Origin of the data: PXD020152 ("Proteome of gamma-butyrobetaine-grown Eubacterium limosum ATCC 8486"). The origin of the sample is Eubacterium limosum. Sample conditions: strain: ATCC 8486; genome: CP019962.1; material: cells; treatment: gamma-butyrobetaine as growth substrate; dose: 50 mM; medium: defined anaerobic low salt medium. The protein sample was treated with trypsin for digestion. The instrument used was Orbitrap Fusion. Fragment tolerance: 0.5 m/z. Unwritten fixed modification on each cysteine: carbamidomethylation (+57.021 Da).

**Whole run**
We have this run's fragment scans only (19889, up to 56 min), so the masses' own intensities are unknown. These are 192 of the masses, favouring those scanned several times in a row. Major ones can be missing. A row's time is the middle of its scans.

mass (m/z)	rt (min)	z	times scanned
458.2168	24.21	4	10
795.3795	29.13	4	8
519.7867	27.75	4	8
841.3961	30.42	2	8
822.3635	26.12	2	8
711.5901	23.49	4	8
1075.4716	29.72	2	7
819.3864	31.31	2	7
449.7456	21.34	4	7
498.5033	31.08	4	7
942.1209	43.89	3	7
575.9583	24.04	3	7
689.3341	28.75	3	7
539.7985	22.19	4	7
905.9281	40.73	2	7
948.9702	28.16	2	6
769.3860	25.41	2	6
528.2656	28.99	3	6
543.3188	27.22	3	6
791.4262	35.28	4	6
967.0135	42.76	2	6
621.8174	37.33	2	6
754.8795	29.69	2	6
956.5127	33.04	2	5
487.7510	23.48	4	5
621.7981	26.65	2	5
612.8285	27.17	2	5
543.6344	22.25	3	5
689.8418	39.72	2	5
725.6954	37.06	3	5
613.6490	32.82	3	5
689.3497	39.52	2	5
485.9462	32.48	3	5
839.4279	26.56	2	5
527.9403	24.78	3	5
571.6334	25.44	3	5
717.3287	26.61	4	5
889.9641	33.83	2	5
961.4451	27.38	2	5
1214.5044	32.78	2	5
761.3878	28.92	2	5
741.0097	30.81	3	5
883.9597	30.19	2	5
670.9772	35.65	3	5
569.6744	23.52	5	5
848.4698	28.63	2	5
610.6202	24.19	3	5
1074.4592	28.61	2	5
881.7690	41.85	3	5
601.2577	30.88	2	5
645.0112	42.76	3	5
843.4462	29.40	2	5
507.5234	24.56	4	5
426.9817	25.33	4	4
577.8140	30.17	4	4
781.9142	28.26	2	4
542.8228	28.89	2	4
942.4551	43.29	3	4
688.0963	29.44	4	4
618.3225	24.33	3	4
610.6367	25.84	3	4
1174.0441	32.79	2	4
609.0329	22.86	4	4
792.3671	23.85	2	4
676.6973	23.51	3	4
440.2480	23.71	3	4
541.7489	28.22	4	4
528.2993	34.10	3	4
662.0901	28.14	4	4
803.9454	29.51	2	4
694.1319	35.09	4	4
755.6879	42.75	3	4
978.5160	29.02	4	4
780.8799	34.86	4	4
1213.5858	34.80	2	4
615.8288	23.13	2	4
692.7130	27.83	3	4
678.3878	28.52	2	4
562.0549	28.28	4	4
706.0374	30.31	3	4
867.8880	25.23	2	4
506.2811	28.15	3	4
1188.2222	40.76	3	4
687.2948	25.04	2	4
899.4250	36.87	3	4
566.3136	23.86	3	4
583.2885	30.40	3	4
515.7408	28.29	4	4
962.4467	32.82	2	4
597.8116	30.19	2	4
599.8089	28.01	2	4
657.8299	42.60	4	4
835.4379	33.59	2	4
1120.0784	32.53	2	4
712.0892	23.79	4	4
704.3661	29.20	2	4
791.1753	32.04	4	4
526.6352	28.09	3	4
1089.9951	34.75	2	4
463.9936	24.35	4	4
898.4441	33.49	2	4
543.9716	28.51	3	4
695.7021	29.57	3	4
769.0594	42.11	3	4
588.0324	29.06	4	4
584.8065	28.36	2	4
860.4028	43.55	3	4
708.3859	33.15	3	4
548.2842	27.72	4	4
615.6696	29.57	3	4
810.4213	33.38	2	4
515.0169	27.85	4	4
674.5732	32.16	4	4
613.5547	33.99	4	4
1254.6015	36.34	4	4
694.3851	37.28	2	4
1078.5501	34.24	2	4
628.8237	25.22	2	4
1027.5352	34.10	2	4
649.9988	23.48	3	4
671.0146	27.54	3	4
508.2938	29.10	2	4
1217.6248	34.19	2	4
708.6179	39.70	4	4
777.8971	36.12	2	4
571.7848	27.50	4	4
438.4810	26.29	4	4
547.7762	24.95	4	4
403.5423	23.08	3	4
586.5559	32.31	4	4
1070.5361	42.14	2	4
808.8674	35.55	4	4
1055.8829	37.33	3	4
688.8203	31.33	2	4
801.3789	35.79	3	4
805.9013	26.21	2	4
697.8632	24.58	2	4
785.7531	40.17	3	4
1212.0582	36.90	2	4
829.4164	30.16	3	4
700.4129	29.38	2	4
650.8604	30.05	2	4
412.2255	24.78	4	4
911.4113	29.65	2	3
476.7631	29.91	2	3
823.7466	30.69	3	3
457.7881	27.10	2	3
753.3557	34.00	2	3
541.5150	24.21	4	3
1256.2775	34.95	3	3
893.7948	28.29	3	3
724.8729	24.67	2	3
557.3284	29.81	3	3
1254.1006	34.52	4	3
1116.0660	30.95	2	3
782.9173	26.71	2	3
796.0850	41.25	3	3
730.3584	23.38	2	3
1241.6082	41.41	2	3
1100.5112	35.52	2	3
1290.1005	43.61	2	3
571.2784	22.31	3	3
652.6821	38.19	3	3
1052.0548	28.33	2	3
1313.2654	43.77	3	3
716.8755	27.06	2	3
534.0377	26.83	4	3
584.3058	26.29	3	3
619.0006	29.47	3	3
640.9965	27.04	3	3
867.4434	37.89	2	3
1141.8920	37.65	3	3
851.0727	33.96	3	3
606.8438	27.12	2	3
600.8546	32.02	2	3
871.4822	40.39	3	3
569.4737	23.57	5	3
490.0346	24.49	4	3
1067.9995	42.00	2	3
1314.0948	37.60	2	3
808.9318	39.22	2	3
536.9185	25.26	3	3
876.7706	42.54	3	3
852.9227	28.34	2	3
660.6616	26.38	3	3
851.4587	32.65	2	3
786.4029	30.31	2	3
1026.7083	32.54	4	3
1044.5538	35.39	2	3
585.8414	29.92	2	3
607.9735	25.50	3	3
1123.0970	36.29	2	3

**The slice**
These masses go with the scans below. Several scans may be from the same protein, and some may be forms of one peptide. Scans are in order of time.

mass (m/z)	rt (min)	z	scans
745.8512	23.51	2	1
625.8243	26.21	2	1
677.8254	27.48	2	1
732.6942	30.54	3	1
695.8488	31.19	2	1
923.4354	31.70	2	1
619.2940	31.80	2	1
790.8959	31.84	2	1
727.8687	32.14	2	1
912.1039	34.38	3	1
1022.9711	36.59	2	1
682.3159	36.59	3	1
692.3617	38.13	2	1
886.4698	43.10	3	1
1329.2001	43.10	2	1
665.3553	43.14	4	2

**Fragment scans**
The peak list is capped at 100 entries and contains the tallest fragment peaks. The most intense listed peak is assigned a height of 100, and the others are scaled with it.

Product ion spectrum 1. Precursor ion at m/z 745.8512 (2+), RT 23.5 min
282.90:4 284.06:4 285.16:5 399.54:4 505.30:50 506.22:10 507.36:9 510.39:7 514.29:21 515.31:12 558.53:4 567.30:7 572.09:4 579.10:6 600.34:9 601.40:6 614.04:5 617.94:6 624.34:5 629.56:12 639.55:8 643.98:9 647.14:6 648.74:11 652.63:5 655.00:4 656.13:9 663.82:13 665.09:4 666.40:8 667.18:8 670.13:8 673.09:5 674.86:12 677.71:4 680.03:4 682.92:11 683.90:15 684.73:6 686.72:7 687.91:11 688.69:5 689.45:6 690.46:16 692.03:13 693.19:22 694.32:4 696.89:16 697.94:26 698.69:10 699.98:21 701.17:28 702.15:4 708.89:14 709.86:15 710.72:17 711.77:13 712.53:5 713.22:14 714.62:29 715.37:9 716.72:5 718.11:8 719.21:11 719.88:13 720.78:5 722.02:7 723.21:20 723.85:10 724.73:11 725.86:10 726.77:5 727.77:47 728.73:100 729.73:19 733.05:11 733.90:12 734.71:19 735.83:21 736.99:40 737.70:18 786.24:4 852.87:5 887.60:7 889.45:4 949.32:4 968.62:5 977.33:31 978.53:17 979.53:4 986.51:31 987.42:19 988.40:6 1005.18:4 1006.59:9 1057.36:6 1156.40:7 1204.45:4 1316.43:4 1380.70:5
ID: RLEDEEVDAVCR (prob. 95%)
Protein: Biotin synthase (bioB, A0AAC9QXD2)
Ion assignments: 505.30 -> y4, 719.21 -> y6, 977.33 -> y8, 514.29 -> b4, 986.51 -> b8, 1057.36 -> b9, 1156.40 -> b10, 1204.45 -> y10-NH3, 736.99 -> prec-H2O^2+, 506.22 -> y4 iso1, 978.53 -> y8 iso1, 987.42 -> b8 iso1

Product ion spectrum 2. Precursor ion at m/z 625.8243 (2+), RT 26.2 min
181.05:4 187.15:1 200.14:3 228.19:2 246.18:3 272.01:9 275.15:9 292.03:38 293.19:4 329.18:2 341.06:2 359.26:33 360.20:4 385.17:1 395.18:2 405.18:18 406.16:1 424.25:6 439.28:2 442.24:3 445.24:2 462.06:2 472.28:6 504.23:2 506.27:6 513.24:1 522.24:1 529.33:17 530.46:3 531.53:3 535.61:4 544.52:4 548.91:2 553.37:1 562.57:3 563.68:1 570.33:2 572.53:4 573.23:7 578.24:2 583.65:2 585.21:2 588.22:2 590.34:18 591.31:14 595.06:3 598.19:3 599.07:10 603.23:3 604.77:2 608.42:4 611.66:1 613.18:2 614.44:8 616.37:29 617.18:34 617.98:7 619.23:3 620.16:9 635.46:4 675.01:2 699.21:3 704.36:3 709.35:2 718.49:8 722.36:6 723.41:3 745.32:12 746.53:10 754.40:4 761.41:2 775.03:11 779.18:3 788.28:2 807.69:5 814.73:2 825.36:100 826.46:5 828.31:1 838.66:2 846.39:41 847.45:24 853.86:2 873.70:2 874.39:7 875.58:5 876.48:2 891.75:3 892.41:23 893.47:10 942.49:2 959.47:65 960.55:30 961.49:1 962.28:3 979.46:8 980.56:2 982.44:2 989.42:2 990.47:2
ID: YQITESGISPR (prob. 99%)
Protein: 2-oxoacid:ferredoxin oxidoreductase subunit alpha (B2M23_11700, A0AAC9QUZ5)
Ion assignments: 272.01 -> y2, 359.26 -> y3, 472.28 -> y4, 529.33 -> y5, 616.37 -> y6, 745.32 -> y7, 846.39 -> y8, 959.47 -> y9, 292.03 -> b2, 405.18 -> b3, 506.27 -> b4, 722.36 -> b6, 892.41 -> b8, 979.46 -> b9, 942.49 -> y9-NH3, 275.15 -> b2-NH3, 704.36 -> b6-H2O, 874.39 -> b8-H2O, 360.20 -> y3 iso1, 406.16 -> b3 iso1, 530.46 -> y5 iso1, 723.41 -> b6 iso1, 847.45 -> y8 iso1, 893.47 -> b8 iso1, 960.55 -> y9 iso1, 980.56 -> b9 iso1

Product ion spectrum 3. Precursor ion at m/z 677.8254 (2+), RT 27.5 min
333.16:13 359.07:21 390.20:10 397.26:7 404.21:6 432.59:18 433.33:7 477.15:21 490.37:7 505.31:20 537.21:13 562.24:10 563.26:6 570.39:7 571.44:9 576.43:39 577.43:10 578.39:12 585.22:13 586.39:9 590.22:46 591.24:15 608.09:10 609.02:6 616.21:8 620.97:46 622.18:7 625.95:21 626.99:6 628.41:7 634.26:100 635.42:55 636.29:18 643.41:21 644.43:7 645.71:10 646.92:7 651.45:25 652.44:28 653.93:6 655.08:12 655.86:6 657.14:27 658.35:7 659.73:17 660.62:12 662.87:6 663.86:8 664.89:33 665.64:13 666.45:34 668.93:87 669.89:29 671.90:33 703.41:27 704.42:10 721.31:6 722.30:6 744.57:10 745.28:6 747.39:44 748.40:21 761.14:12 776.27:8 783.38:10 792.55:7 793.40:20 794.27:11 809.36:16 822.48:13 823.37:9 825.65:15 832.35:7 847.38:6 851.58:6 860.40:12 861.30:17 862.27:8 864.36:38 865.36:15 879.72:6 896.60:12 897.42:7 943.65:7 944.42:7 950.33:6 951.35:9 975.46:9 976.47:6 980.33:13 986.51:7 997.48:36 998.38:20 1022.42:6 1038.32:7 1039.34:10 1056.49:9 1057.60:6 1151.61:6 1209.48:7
ID: ESYDLIETAGEK (prob. 99%)
Protein: Bifunctional folate synthesis protein (B2M23_09820, A0AAC9W388)
Ion assignments: 333.16 -> y3, 404.21 -> y4, 505.31 -> y5, 634.26 -> y6, 747.39 -> y7, 860.40 -> y8, 975.46 -> y9, 608.09 -> b5, 721.31 -> b6, 951.35 -> b8, 1022.42 -> b9, 616.21 -> y6-H2O, 477.15 -> b4-H2O, 590.22 -> b5-H2O, 703.41 -> b6-H2O, 832.35 -> b7-H2O, 668.93 -> prec-H2O^2+, 591.24 -> b5-H2O iso1, 704.42 -> b6-H2O iso1, 748.40 -> y7 iso1, 976.47 -> y9 iso1

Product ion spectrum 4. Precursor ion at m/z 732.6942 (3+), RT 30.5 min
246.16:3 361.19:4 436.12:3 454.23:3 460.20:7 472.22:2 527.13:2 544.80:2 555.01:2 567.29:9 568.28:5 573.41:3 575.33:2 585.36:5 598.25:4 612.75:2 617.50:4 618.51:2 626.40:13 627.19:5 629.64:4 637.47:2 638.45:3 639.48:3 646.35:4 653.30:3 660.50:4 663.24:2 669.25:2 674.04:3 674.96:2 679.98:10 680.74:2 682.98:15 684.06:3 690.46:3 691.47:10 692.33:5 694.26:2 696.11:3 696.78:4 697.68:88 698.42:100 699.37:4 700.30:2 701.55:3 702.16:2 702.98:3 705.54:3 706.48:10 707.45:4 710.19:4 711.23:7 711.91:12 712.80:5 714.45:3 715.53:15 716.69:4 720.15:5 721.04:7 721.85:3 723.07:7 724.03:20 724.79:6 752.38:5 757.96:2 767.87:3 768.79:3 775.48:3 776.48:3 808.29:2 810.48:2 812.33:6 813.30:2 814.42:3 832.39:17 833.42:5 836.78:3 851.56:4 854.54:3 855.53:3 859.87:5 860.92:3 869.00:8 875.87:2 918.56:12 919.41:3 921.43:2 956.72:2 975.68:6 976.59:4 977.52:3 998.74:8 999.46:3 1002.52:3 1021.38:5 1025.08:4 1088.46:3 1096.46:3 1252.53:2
ID: LECGREETLYIGDSLVDAR (prob. 99%)
Protein: Serine kinase (B2M23_04605, A0AAC9QSM1)
Ion assignments: 246.16 -> y2, 361.19 -> y3, 573.41 -> y5, 660.50 -> y6, 775.48 -> y7, 832.39 -> y8, 1088.46 -> b9, 626.40 -> b10^2+, 682.98 -> b11^2+, 918.56 -> b16^2+, 869.00 -> y15^2+ or b15^2+, 833.42 -> y8 iso1

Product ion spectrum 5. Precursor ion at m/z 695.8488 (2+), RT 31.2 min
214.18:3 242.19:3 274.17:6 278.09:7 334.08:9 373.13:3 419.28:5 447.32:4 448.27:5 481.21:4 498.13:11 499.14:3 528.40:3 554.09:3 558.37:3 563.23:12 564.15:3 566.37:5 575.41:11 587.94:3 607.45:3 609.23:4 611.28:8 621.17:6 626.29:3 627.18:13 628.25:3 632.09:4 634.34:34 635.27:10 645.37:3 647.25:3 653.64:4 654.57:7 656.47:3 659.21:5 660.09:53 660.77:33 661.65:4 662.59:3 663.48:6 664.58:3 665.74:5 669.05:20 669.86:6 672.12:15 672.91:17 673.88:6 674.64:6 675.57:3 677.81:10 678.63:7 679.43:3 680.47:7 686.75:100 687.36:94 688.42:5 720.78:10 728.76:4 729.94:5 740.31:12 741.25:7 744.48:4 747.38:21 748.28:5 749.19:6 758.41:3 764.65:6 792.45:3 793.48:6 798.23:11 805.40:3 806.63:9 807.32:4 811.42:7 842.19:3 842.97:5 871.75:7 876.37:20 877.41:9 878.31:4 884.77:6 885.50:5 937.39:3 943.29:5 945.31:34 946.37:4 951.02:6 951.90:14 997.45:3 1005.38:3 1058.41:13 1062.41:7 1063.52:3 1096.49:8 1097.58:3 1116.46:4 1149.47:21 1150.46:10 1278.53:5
ID: QLSGEEIADAVMK (prob. 99%)
Protein: 2-oxoacid:ferredoxin oxidoreductase subunit alpha (B2M23_11700, A0AAC9QUZ5)
Ion assignments: 278.09 -> y2, 448.27 -> y4, 563.23 -> y5, 634.34 -> y6, 747.38 -> y7, 876.37 -> y8, 1005.38 -> y9, 1062.41 -> y10, 1149.47 -> y11, 575.41 -> y11^2+, 242.19 -> b2, 498.13 -> b5-NH3, 626.29 -> b6-H2O, 627.18 -> b6-NH3, 740.31 -> b7-NH3, 811.42 -> b8-NH3, 997.45 -> b10-NH3, 1096.49 -> b11-NH3, 214.18 -> a2, 686.75 -> prec-H2O^2+, 499.14 -> b5-NH3 iso1, 564.15 -> y5 iso1, 628.25 -> b6-NH3 iso1, 635.27 -> y6 iso1, 741.25 -> b7-NH3 iso1, 748.28 -> y7 iso1, 877.41 -> y8 iso1, 1063.52 -> y10 iso1, 1097.58 -> b11-NH3 iso1, 1150.46 -> y11 iso1

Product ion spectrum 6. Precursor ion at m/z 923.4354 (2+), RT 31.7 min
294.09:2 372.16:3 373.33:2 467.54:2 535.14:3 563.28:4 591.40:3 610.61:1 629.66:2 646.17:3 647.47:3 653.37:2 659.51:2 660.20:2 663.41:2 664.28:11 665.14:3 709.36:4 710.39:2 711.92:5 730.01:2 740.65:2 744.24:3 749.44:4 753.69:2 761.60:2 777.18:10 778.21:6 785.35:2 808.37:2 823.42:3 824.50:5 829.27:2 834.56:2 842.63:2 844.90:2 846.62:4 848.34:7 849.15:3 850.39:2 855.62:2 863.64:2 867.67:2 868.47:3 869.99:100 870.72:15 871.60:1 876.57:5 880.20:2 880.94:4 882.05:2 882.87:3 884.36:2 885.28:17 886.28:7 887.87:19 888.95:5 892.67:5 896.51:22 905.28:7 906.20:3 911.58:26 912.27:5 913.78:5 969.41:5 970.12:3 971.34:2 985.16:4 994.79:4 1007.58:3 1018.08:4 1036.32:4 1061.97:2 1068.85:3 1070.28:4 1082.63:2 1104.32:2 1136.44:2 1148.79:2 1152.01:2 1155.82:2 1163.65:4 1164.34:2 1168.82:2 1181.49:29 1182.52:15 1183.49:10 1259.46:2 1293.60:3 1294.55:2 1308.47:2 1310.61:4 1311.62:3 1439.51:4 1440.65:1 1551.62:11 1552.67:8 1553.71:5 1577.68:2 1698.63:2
ID: YELEEPDFLGDKDFK at M+1 (prob. 99%)
Protein: 2-oxoacid:ferredoxin oxidoreductase subunit alpha (B2M23_11700, A0AAC9QUZ5)
Ion assignments: 294.09 -> y2, 709.36 -> y6, 969.41 -> y8, 1181.49 -> y10, 591.40 -> y10^2+, 1310.61 -> y11, 1439.51 -> y12, 777.18 -> y13^2+, 535.14 -> b4, 664.28 -> b5, 1136.44 -> b9, 1308.47 -> b11, 1551.62 -> b13, 1293.60 -> y11-NH3, 646.17 -> b5-H2O, 848.34 -> a7, 665.14 -> b5 iso1, 710.39 -> y6 iso1, 1182.52 -> y10 iso1, 1294.55 -> y11-NH3 iso1, 1311.62 -> y11 iso1, 1440.65 -> y12 iso1

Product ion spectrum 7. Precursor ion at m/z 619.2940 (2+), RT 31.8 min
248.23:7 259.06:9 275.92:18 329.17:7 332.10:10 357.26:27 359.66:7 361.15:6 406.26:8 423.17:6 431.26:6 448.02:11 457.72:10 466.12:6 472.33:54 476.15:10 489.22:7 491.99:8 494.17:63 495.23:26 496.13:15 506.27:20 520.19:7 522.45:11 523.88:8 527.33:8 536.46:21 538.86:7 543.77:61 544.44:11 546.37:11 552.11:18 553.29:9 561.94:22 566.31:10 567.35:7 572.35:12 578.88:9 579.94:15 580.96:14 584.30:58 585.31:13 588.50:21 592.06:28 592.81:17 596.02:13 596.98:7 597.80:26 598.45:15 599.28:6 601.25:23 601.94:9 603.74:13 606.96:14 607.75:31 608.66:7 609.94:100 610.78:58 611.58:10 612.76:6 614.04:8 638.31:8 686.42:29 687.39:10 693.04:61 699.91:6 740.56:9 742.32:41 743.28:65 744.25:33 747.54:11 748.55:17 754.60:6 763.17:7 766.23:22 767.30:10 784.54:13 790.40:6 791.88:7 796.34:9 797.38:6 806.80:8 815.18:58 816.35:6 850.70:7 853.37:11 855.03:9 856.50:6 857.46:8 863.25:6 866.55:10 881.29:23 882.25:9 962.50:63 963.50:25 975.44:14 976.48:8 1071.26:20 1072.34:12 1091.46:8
ID: DCFETLDPLK (prob. 99%)
Protein: TetR family transcriptional regulator (B2M23_12700, A0AAC9W352)
Ion assignments: 357.26 -> y3, 472.33 -> y4, 585.31 -> y5, 686.42 -> y6, 962.50 -> y8, 561.94 -> y9^2+, 275.92 -> b2, 423.17 -> b3, 552.11 -> b4, 766.23 -> b6, 881.29 -> b7, 1091.46 -> b9, 863.25 -> b7-H2O, 609.94 -> prec-H2O^2+, 553.29 -> b4 iso1, 687.39 -> y6 iso1, 767.30 -> b6 iso1, 882.25 -> b7 iso1, 963.50 -> y8 iso1

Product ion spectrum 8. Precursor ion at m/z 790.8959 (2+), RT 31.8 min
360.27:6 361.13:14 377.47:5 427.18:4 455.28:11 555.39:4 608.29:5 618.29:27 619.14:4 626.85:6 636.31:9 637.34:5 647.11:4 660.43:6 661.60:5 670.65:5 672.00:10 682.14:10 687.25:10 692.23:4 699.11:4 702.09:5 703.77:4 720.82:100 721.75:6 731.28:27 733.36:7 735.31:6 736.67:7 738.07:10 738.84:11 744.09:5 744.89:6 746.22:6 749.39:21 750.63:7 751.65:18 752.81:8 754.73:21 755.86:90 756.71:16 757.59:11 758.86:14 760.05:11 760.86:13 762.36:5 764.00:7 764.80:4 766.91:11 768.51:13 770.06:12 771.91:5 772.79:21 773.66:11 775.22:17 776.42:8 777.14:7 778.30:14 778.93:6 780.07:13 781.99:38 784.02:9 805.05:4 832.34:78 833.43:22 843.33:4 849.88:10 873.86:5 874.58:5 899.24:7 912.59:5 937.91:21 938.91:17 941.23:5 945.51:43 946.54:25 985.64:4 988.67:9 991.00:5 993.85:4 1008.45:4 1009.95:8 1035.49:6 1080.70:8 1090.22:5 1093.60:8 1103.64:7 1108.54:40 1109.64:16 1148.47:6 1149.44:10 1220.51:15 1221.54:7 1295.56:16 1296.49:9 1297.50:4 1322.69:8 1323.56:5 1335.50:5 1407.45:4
Relative to scan 4, the neutral mass is about 615.28 Da lighter. Recurring here: that scan's y3, y6, y7 and y8.
ID: EETLYIGDSLVDAR (prob. 99%)
Protein: Serine kinase (B2M23_04605, A0AAC9QSM1)
Ion assignments: 361.13 -> y3, 660.43 -> y6, 775.22 -> y7, 832.34 -> y8, 945.51 -> y9, 1108.54 -> y10, 1322.69 -> y12, 636.31 -> b5, 749.39 -> b6, 1008.45 -> b9, 1220.51 -> b11, 1335.50 -> b12, 618.29 -> b5-H2O, 731.28 -> b6-H2O, 608.29 -> a5, 781.99 -> prec-H2O^2+, 619.14 -> b5-H2O iso1, 637.34 -> b5 iso1, 833.43 -> y8 iso1, 946.54 -> y9 iso1, 1109.64 -> y10 iso1, 1323.56 -> y12 iso1

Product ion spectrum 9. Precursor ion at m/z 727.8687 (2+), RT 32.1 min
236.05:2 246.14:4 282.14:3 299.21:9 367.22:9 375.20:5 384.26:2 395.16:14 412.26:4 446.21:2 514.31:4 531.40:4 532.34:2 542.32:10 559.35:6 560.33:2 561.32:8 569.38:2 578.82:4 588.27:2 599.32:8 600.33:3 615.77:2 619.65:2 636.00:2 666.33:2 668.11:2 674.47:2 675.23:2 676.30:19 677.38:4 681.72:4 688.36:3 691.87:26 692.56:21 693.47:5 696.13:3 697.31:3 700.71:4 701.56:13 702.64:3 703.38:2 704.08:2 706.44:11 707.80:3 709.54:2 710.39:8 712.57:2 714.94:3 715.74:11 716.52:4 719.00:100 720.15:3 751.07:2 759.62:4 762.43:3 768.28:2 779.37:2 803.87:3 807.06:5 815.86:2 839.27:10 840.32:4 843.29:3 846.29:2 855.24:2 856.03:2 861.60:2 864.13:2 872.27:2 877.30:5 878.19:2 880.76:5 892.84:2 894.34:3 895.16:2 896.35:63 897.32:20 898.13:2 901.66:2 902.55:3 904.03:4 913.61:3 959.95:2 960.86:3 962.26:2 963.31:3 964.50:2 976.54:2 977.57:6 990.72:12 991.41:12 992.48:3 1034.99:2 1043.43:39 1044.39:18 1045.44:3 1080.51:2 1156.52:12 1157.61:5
ID: QGLLFGYDSVEAR (prob. 99%)
Protein: 2-oxoacid:ferredoxin oxidoreductase subunit alpha (B2M23_11700, A0AAC9QUZ5)
Ion assignments: 246.14 -> y2, 375.20 -> y3, 561.32 -> y5, 676.30 -> y6, 839.27 -> y7, 896.35 -> y8, 1043.43 -> y9, 1156.52 -> y10, 299.21 -> b3, 412.26 -> b4, 559.35 -> b5, 779.37 -> b7, 894.34 -> b8, 1080.51 -> b10, 282.14 -> b3-NH3, 395.16 -> b4-NH3, 542.32 -> b5-NH3, 599.32 -> b6-NH3, 762.43 -> b7-NH3, 877.30 -> b8-NH3, 588.27 -> a6, 719.00 -> prec-H2O^2+, 560.33 -> b5 iso1, 600.33 -> b6-NH3 iso1, 677.38 -> y6 iso1, 840.32 -> y7 iso1, 878.19 -> b8-NH3 iso1, 895.16 -> b8 iso1, 897.32 -> y8 iso1, 1044.39 -> y9 iso1, 1157.61 -> y10 iso1

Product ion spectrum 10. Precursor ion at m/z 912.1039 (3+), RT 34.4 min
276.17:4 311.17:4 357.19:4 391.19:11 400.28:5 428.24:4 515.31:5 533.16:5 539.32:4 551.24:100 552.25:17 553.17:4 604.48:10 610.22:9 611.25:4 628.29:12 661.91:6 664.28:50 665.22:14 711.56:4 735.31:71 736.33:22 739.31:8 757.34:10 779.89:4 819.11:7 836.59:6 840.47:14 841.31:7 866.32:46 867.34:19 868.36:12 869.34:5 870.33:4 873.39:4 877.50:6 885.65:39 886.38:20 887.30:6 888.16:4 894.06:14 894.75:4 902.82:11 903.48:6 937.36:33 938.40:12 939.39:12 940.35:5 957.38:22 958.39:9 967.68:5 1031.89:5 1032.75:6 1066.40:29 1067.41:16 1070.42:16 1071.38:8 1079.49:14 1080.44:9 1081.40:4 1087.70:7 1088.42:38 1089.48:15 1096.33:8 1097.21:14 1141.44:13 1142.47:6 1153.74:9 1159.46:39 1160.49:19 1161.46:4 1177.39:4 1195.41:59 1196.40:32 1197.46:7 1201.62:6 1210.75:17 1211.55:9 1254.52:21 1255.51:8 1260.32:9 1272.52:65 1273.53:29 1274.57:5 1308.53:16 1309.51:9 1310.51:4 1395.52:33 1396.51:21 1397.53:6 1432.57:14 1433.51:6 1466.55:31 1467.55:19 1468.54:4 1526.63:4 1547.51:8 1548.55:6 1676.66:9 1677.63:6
ID: no confident match

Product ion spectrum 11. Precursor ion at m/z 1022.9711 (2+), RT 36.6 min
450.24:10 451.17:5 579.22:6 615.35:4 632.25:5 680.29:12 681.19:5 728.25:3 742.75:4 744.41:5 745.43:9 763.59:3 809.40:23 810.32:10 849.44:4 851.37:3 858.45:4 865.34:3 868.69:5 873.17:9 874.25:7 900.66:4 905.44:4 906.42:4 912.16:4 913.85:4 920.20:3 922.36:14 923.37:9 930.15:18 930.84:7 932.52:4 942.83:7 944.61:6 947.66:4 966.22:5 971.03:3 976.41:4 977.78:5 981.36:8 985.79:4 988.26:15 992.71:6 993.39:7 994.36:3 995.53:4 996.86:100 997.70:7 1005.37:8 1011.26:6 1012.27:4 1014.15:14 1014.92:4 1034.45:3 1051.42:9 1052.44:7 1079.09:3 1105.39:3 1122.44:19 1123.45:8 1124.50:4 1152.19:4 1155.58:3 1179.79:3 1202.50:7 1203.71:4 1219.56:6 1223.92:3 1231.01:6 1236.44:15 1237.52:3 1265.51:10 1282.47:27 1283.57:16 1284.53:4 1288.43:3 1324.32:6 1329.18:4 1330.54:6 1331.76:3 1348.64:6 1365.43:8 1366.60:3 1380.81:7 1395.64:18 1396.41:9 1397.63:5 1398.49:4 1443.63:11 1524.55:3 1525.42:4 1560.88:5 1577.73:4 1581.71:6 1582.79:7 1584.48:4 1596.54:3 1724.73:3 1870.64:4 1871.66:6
ID: SVNYGELCAEIETEFQR (prob. 99%)
Protein: Bifunctional folate synthesis protein (B2M23_09820, A0AAC9W388)
Ion assignments: 450.24 -> y3, 579.22 -> y4, 680.29 -> y5, 809.40 -> y6, 922.36 -> y7, 1051.42 -> y8, 1122.44 -> y9, 1282.47 -> y10, 1395.64 -> y11, 1524.55 -> y12, 1581.71 -> y13, 873.17 -> y14^2+, 930.15 -> y15^2+, 923.37 -> b8, 994.36 -> b9, 1123.45 -> b10, 1236.44 -> b11, 1365.43 -> b12, 1034.45 -> y8-NH3, 1265.51 -> y10-NH3, 632.25 -> b6-H2O, 745.43 -> b7-H2O, 976.41 -> b9-H2O, 1219.56 -> b11-NH3, 1724.73 -> b15-H2O, 1014.15 -> prec-H2O^2+, 681.19 -> y5 iso1, 810.32 -> y6 iso1, 1052.44 -> y8 iso1, 1124.50 -> b10 iso1, 1237.52 -> b11 iso1, 1283.57 -> y10 iso1, 1366.60 -> b12 iso1, 1525.42 -> y12 iso1, 1582.79 -> y13 iso1

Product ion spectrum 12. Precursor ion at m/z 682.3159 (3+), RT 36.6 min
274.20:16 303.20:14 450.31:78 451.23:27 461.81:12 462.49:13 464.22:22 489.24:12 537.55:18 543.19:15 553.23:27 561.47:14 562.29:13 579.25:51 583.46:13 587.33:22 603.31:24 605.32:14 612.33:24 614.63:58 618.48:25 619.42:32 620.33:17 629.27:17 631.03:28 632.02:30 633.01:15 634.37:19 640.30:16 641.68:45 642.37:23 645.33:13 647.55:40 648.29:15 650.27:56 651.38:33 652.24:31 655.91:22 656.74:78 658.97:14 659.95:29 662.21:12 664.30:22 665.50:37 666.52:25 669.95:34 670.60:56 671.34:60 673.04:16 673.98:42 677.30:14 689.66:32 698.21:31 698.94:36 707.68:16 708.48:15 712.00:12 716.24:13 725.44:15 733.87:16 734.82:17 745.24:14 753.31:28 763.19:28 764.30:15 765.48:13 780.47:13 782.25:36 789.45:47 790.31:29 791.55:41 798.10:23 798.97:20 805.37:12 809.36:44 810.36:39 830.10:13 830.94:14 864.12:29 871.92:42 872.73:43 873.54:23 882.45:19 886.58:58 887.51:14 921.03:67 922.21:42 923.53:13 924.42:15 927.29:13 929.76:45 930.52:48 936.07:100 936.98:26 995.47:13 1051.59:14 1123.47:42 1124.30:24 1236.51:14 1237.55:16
The same neutral mass as scan 11, at another charge and at about the same time. Recurring here: scan 11's b10, b11, y3, y4, y6, y8, y14^2+ and y15^2+.
ID: SVNYGELCAEIETEFQR (prob. 99%)
Protein: Bifunctional folate synthesis protein (B2M23_09820, A0AAC9W388)
Ion assignments: 303.20 -> y2, 450.31 -> y3, 579.25 -> y4, 809.36 -> y6, 1051.59 -> y8, 641.68 -> y10^2+, 698.21 -> y11^2+, 791.55 -> y13^2+, 872.73 -> y14^2+, 929.76 -> y15^2+, 464.22 -> b4, 650.27 -> b6, 1123.47 -> b10, 1236.51 -> b11, 733.87 -> b13^2+, 871.92 -> b15^2+, 936.07 -> b16^2+, 789.45 -> b14-H2O^2+, 451.23 -> y3 iso1, 1124.30 -> b10 iso1

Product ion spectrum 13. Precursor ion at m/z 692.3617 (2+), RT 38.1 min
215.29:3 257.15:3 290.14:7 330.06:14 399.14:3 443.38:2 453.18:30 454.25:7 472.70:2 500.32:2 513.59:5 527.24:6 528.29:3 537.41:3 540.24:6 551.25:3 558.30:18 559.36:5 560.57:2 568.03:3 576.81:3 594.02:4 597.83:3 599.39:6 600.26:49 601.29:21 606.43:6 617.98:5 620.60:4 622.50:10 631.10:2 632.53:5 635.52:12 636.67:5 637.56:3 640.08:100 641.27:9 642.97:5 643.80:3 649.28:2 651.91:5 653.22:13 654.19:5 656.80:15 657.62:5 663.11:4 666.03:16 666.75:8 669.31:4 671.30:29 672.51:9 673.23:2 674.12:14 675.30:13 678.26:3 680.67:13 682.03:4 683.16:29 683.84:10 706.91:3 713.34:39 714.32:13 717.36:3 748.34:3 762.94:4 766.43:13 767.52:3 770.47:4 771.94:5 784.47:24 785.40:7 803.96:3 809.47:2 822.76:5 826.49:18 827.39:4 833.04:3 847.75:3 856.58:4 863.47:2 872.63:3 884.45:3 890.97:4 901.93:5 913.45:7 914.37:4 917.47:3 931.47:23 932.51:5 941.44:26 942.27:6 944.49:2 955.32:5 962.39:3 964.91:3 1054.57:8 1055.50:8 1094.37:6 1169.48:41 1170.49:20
ID: TLDLDILFYDR (prob. 99%)
Protein: Bifunctional folate synthesis protein (B2M23_09820, A0AAC9W388)
Ion assignments: 290.14 -> y2, 453.18 -> y3, 600.26 -> y4, 713.34 -> y5, 826.49 -> y6, 941.44 -> y7, 1054.57 -> y8, 1169.48 -> y9, 330.06 -> b3, 558.30 -> b5, 671.30 -> b6, 784.47 -> b7, 931.47 -> b8, 540.24 -> b5-H2O, 766.43 -> b7-H2O, 913.45 -> b8-H2O, 683.16 -> prec-H2O^2+, 454.25 -> y3 iso1, 559.36 -> b5 iso1, 601.29 -> y4 iso1, 714.32 -> y5 iso1, 767.52 -> b7-H2O iso1, 785.40 -> b7 iso1, 827.39 -> y6 iso1, 914.37 -> b8-H2O iso1, 932.51 -> b8 iso1, 942.27 -> y7 iso1, 1170.49 -> y9 iso1

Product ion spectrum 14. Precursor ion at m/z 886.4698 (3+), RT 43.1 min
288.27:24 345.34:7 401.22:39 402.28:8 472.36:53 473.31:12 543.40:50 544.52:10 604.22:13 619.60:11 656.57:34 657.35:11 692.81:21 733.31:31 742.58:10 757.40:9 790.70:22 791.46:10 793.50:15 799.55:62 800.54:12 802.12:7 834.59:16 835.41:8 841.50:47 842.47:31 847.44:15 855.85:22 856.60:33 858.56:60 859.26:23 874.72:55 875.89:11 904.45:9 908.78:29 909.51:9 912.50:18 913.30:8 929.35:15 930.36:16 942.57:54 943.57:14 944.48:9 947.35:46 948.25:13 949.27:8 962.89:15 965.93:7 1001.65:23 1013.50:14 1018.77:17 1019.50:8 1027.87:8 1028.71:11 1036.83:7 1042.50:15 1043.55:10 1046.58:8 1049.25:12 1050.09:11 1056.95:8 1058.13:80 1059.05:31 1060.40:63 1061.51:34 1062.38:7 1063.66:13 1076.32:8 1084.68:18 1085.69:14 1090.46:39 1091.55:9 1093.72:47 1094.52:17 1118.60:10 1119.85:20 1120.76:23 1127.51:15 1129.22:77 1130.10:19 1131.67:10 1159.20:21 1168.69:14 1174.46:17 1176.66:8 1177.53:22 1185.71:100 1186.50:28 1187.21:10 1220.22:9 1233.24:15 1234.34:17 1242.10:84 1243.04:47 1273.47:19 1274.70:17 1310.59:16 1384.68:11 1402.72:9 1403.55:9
ID: GFAEQAETIINVEQNATGQLAALLR (prob. 99%)
Protein: 2-oxoacid:ferredoxin oxidoreductase subunit alpha (B2M23_11700, A0AAC9QUZ5)
Ion assignments: 288.27 -> y2, 401.22 -> y3, 472.36 -> y4, 543.40 -> y5, 656.57 -> y6, 841.50 -> y8, 942.57 -> y9, 1013.50 -> y10, 742.58 -> y14^2+, 799.55 -> y15^2+, 912.50 -> y17^2+, 1027.87 -> y19^2+, 604.22 -> b6, 733.31 -> b7, 947.35 -> b9, 1060.40 -> b10, 1402.72 -> b13, 858.56 -> b16^2+, 1001.65 -> b19^2+, 1058.13 -> b20^2+, 1093.72 -> b21^2+, 1129.22 -> b22^2+, 1185.71 -> b23^2+, 1242.10 -> b24^2+, 1042.50 -> b10-H2O, 1084.68 -> b21-H2O^2+, 1176.66 -> b23-H2O^2+, 1233.24 -> b24-H2O^2+, 692.81 -> y13^2+ or b13-H2O^2+, 1127.51 -> y11 or y21^2+, 1384.68 -> y13 or b13-H2O, 402.28 -> y3 iso1, 473.31 -> y4 iso1, 544.52 -> y5 iso1, 842.47 -> y8 iso1, 943.57 -> y9 iso1, 948.25 -> b9 iso1, 1043.55 -> b10-H2O iso1, 1061.51 -> b10 iso1, 1403.55 -> b13 iso1

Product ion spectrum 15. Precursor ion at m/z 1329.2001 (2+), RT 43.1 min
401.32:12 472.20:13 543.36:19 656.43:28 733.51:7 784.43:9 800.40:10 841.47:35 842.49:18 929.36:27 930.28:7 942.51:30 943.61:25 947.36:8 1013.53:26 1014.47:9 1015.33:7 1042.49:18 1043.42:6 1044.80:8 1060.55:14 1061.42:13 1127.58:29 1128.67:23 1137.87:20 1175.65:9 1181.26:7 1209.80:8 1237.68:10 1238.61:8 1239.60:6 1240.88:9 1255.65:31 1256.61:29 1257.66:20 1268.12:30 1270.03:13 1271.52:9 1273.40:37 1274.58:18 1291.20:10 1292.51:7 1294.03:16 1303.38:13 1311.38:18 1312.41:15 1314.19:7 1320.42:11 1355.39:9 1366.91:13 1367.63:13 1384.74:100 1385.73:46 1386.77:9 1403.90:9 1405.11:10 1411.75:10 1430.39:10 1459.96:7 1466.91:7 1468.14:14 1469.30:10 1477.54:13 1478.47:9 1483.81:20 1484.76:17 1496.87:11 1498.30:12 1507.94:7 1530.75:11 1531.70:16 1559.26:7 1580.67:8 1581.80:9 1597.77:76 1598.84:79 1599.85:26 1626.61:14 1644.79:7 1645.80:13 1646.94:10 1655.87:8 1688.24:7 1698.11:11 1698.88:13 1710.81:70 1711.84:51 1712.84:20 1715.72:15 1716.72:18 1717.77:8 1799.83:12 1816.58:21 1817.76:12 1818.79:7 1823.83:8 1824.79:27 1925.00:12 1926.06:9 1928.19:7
The same neutral mass as scan 14, in a different charge state and at about the same time. The peaks in common include that scan's b10, y3, y4, y5, y6, y8, y9 and y10.
ID: GFAEQAETIINVEQNATGQLAALLR (prob. 99%)
Protein: 2-oxoacid:ferredoxin oxidoreductase subunit alpha (B2M23_11700, A0AAC9QUZ5)
Ion assignments: 401.32 -> y3, 472.20 -> y4, 543.36 -> y5, 656.43 -> y6, 784.43 -> y7, 841.47 -> y8, 942.51 -> y9, 1013.53 -> y10, 1127.58 -> y11, 1255.65 -> y12, 1384.74 -> y13, 1483.81 -> y14, 1597.77 -> y15, 1710.81 -> y16, 1823.83 -> y17, 1925.00 -> y18, 947.36 -> b9, 1060.55 -> b10, 1273.40 -> b12, 1530.75 -> b14, 1644.79 -> b15, 1715.72 -> b16, 1237.68 -> y12-H2O, 1367.63 -> y13-NH3, 733.51 -> y14-H2O^2+, 1580.67 -> y15-NH3, 929.36 -> b9-H2O, 1042.49 -> b10-H2O, 1799.83 -> b17-NH3, 1320.42 -> prec-H2O^2+, 842.49 -> y8 iso1, 1014.47 -> y10 iso1, 1128.67 -> y11 iso1, 1256.61 -> y12 iso1, 1274.58 -> b12 iso1, 1385.73 -> y13 iso1, 1484.76 -> y14 iso1, 1581.80 -> y15-NH3 iso1, 1598.84 -> y15 iso1, 1711.84 -> y16 iso1, 1716.72 -> b16 iso1, 1926.06 -> y18 iso1

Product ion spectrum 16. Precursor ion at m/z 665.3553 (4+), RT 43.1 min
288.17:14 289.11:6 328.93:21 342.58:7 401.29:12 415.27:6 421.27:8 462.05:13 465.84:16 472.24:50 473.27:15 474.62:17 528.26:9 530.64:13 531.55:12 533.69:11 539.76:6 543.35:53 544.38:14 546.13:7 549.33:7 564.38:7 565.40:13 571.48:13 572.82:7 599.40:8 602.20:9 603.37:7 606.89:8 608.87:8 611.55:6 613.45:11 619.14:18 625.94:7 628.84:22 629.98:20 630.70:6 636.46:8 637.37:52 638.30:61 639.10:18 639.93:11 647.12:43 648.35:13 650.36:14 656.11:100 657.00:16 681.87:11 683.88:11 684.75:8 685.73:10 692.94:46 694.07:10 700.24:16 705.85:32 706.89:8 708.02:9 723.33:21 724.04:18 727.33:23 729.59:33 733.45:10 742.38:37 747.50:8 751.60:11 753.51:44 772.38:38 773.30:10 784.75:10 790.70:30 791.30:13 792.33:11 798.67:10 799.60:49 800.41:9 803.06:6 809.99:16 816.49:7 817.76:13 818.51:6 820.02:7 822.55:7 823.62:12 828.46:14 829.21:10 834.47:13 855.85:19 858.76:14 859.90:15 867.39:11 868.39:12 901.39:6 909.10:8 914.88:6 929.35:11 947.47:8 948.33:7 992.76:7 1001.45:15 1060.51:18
ID: GFAEQAETIINVEQNATGQLAALLR at M+1 (prob. 99%)
Protein: 2-oxoacid:ferredoxin oxidoreductase subunit alpha (B2M23_11700, A0AAC9QUZ5)
Ion assignments: 288.17 -> y2, 401.29 -> y3, 472.24 -> y4, 543.35 -> y5, 656.11 -> y6, 421.27 -> y8^2+, 564.38 -> y11^2+, 692.94 -> y13^2+, 742.38 -> y14^2+, 799.60 -> y15^2+, 855.85 -> y16^2+, 834.47 -> b8, 947.47 -> b9, 1060.51 -> b10, 637.37 -> b12^2+, 909.10 -> b17^2+, 1001.45 -> b19^2+, 638.30 -> y6-H2O, 733.45 -> b7 or y14-H2O^2+, 473.27 -> y4 iso1, 544.38 -> y5 iso1, 639.10 -> y6-H2O iso1, 657.00 -> y6 iso1

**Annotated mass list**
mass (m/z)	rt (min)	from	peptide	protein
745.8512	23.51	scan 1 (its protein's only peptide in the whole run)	RLEDEEVDAVCR	bioB (rests on one peptide)
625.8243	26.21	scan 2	YQITESGISPR	2-oxoacid:ferredoxin oxidoreductase subunit alpha (A0AAC9QUZ5)
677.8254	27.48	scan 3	ESYDLIETAGEK	Bifunctional folate synthesis protein (A0AAC9W388)
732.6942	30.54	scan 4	LECGREETLYIGDSLVDAR	Serine kinase (A0AAC9QSM1)
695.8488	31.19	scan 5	QLSGEEIADAVMK	2-oxoacid:ferredoxin oxidoreductase subunit alpha (A0AAC9QUZ5)
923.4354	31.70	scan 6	YELEEPDFLGDKDFK at M+1	2-oxoacid:ferredoxin oxidoreductase subunit alpha (A0AAC9QUZ5)
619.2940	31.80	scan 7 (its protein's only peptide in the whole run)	DCFETLDPLK	TetR family transcriptional regulator (A0AAC9W352) (rests on one peptide)
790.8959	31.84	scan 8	EETLYIGDSLVDAR	Serine kinase (A0AAC9QSM1)
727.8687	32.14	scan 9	QGLLFGYDSVEAR	2-oxoacid:ferredoxin oxidoreductase subunit alpha (A0AAC9QUZ5)
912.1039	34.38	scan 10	unknown	-
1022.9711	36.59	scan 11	SVNYGELCAEIETEFQR	Bifunctional folate synthesis protein (A0AAC9W388)
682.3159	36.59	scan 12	SVNYGELCAEIETEFQR	Bifunctional folate synthesis protein (A0AAC9W388)
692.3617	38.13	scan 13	TLDLDILFYDR	Bifunctional folate synthesis protein (A0AAC9W388)
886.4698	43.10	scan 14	GFAEQAETIINVEQNATGQLAALLR	2-oxoacid:ferredoxin oxidoreductase subunit alpha (A0AAC9QUZ5)
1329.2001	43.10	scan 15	GFAEQAETIINVEQNATGQLAALLR	2-oxoacid:ferredoxin oxidoreductase subunit alpha (A0AAC9QUZ5)
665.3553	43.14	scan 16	GFAEQAETIINVEQNATGQLAALLR at M+1	2-oxoacid:ferredoxin oxidoreductase subunit alpha (A0AAC9QUZ5)

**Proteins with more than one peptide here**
- Scans 2, 5, 6, 9, 14, 15 and 16: 5 peptides of 2-oxoacid:ferredoxin oxidoreductase subunit alpha (B2M23_11700, A0AAC9QUZ5). These scans cover residues 157-169, 383-393, 439-453, 499-523 and 541-553 of its 557 residues.
- Scans 3, 11, 12 and 13: 3 peptides of Bifunctional folate synthesis protein (B2M23_09820, A0AAC9W388). These scans cover residues 50-78 and 211-221 of its 274 residues.
- Scans 4 and 8: 2 peptides of Serine kinase (B2M23_04605, A0AAC9QSM1). These scans cover residues 155-173 of its 212 residues.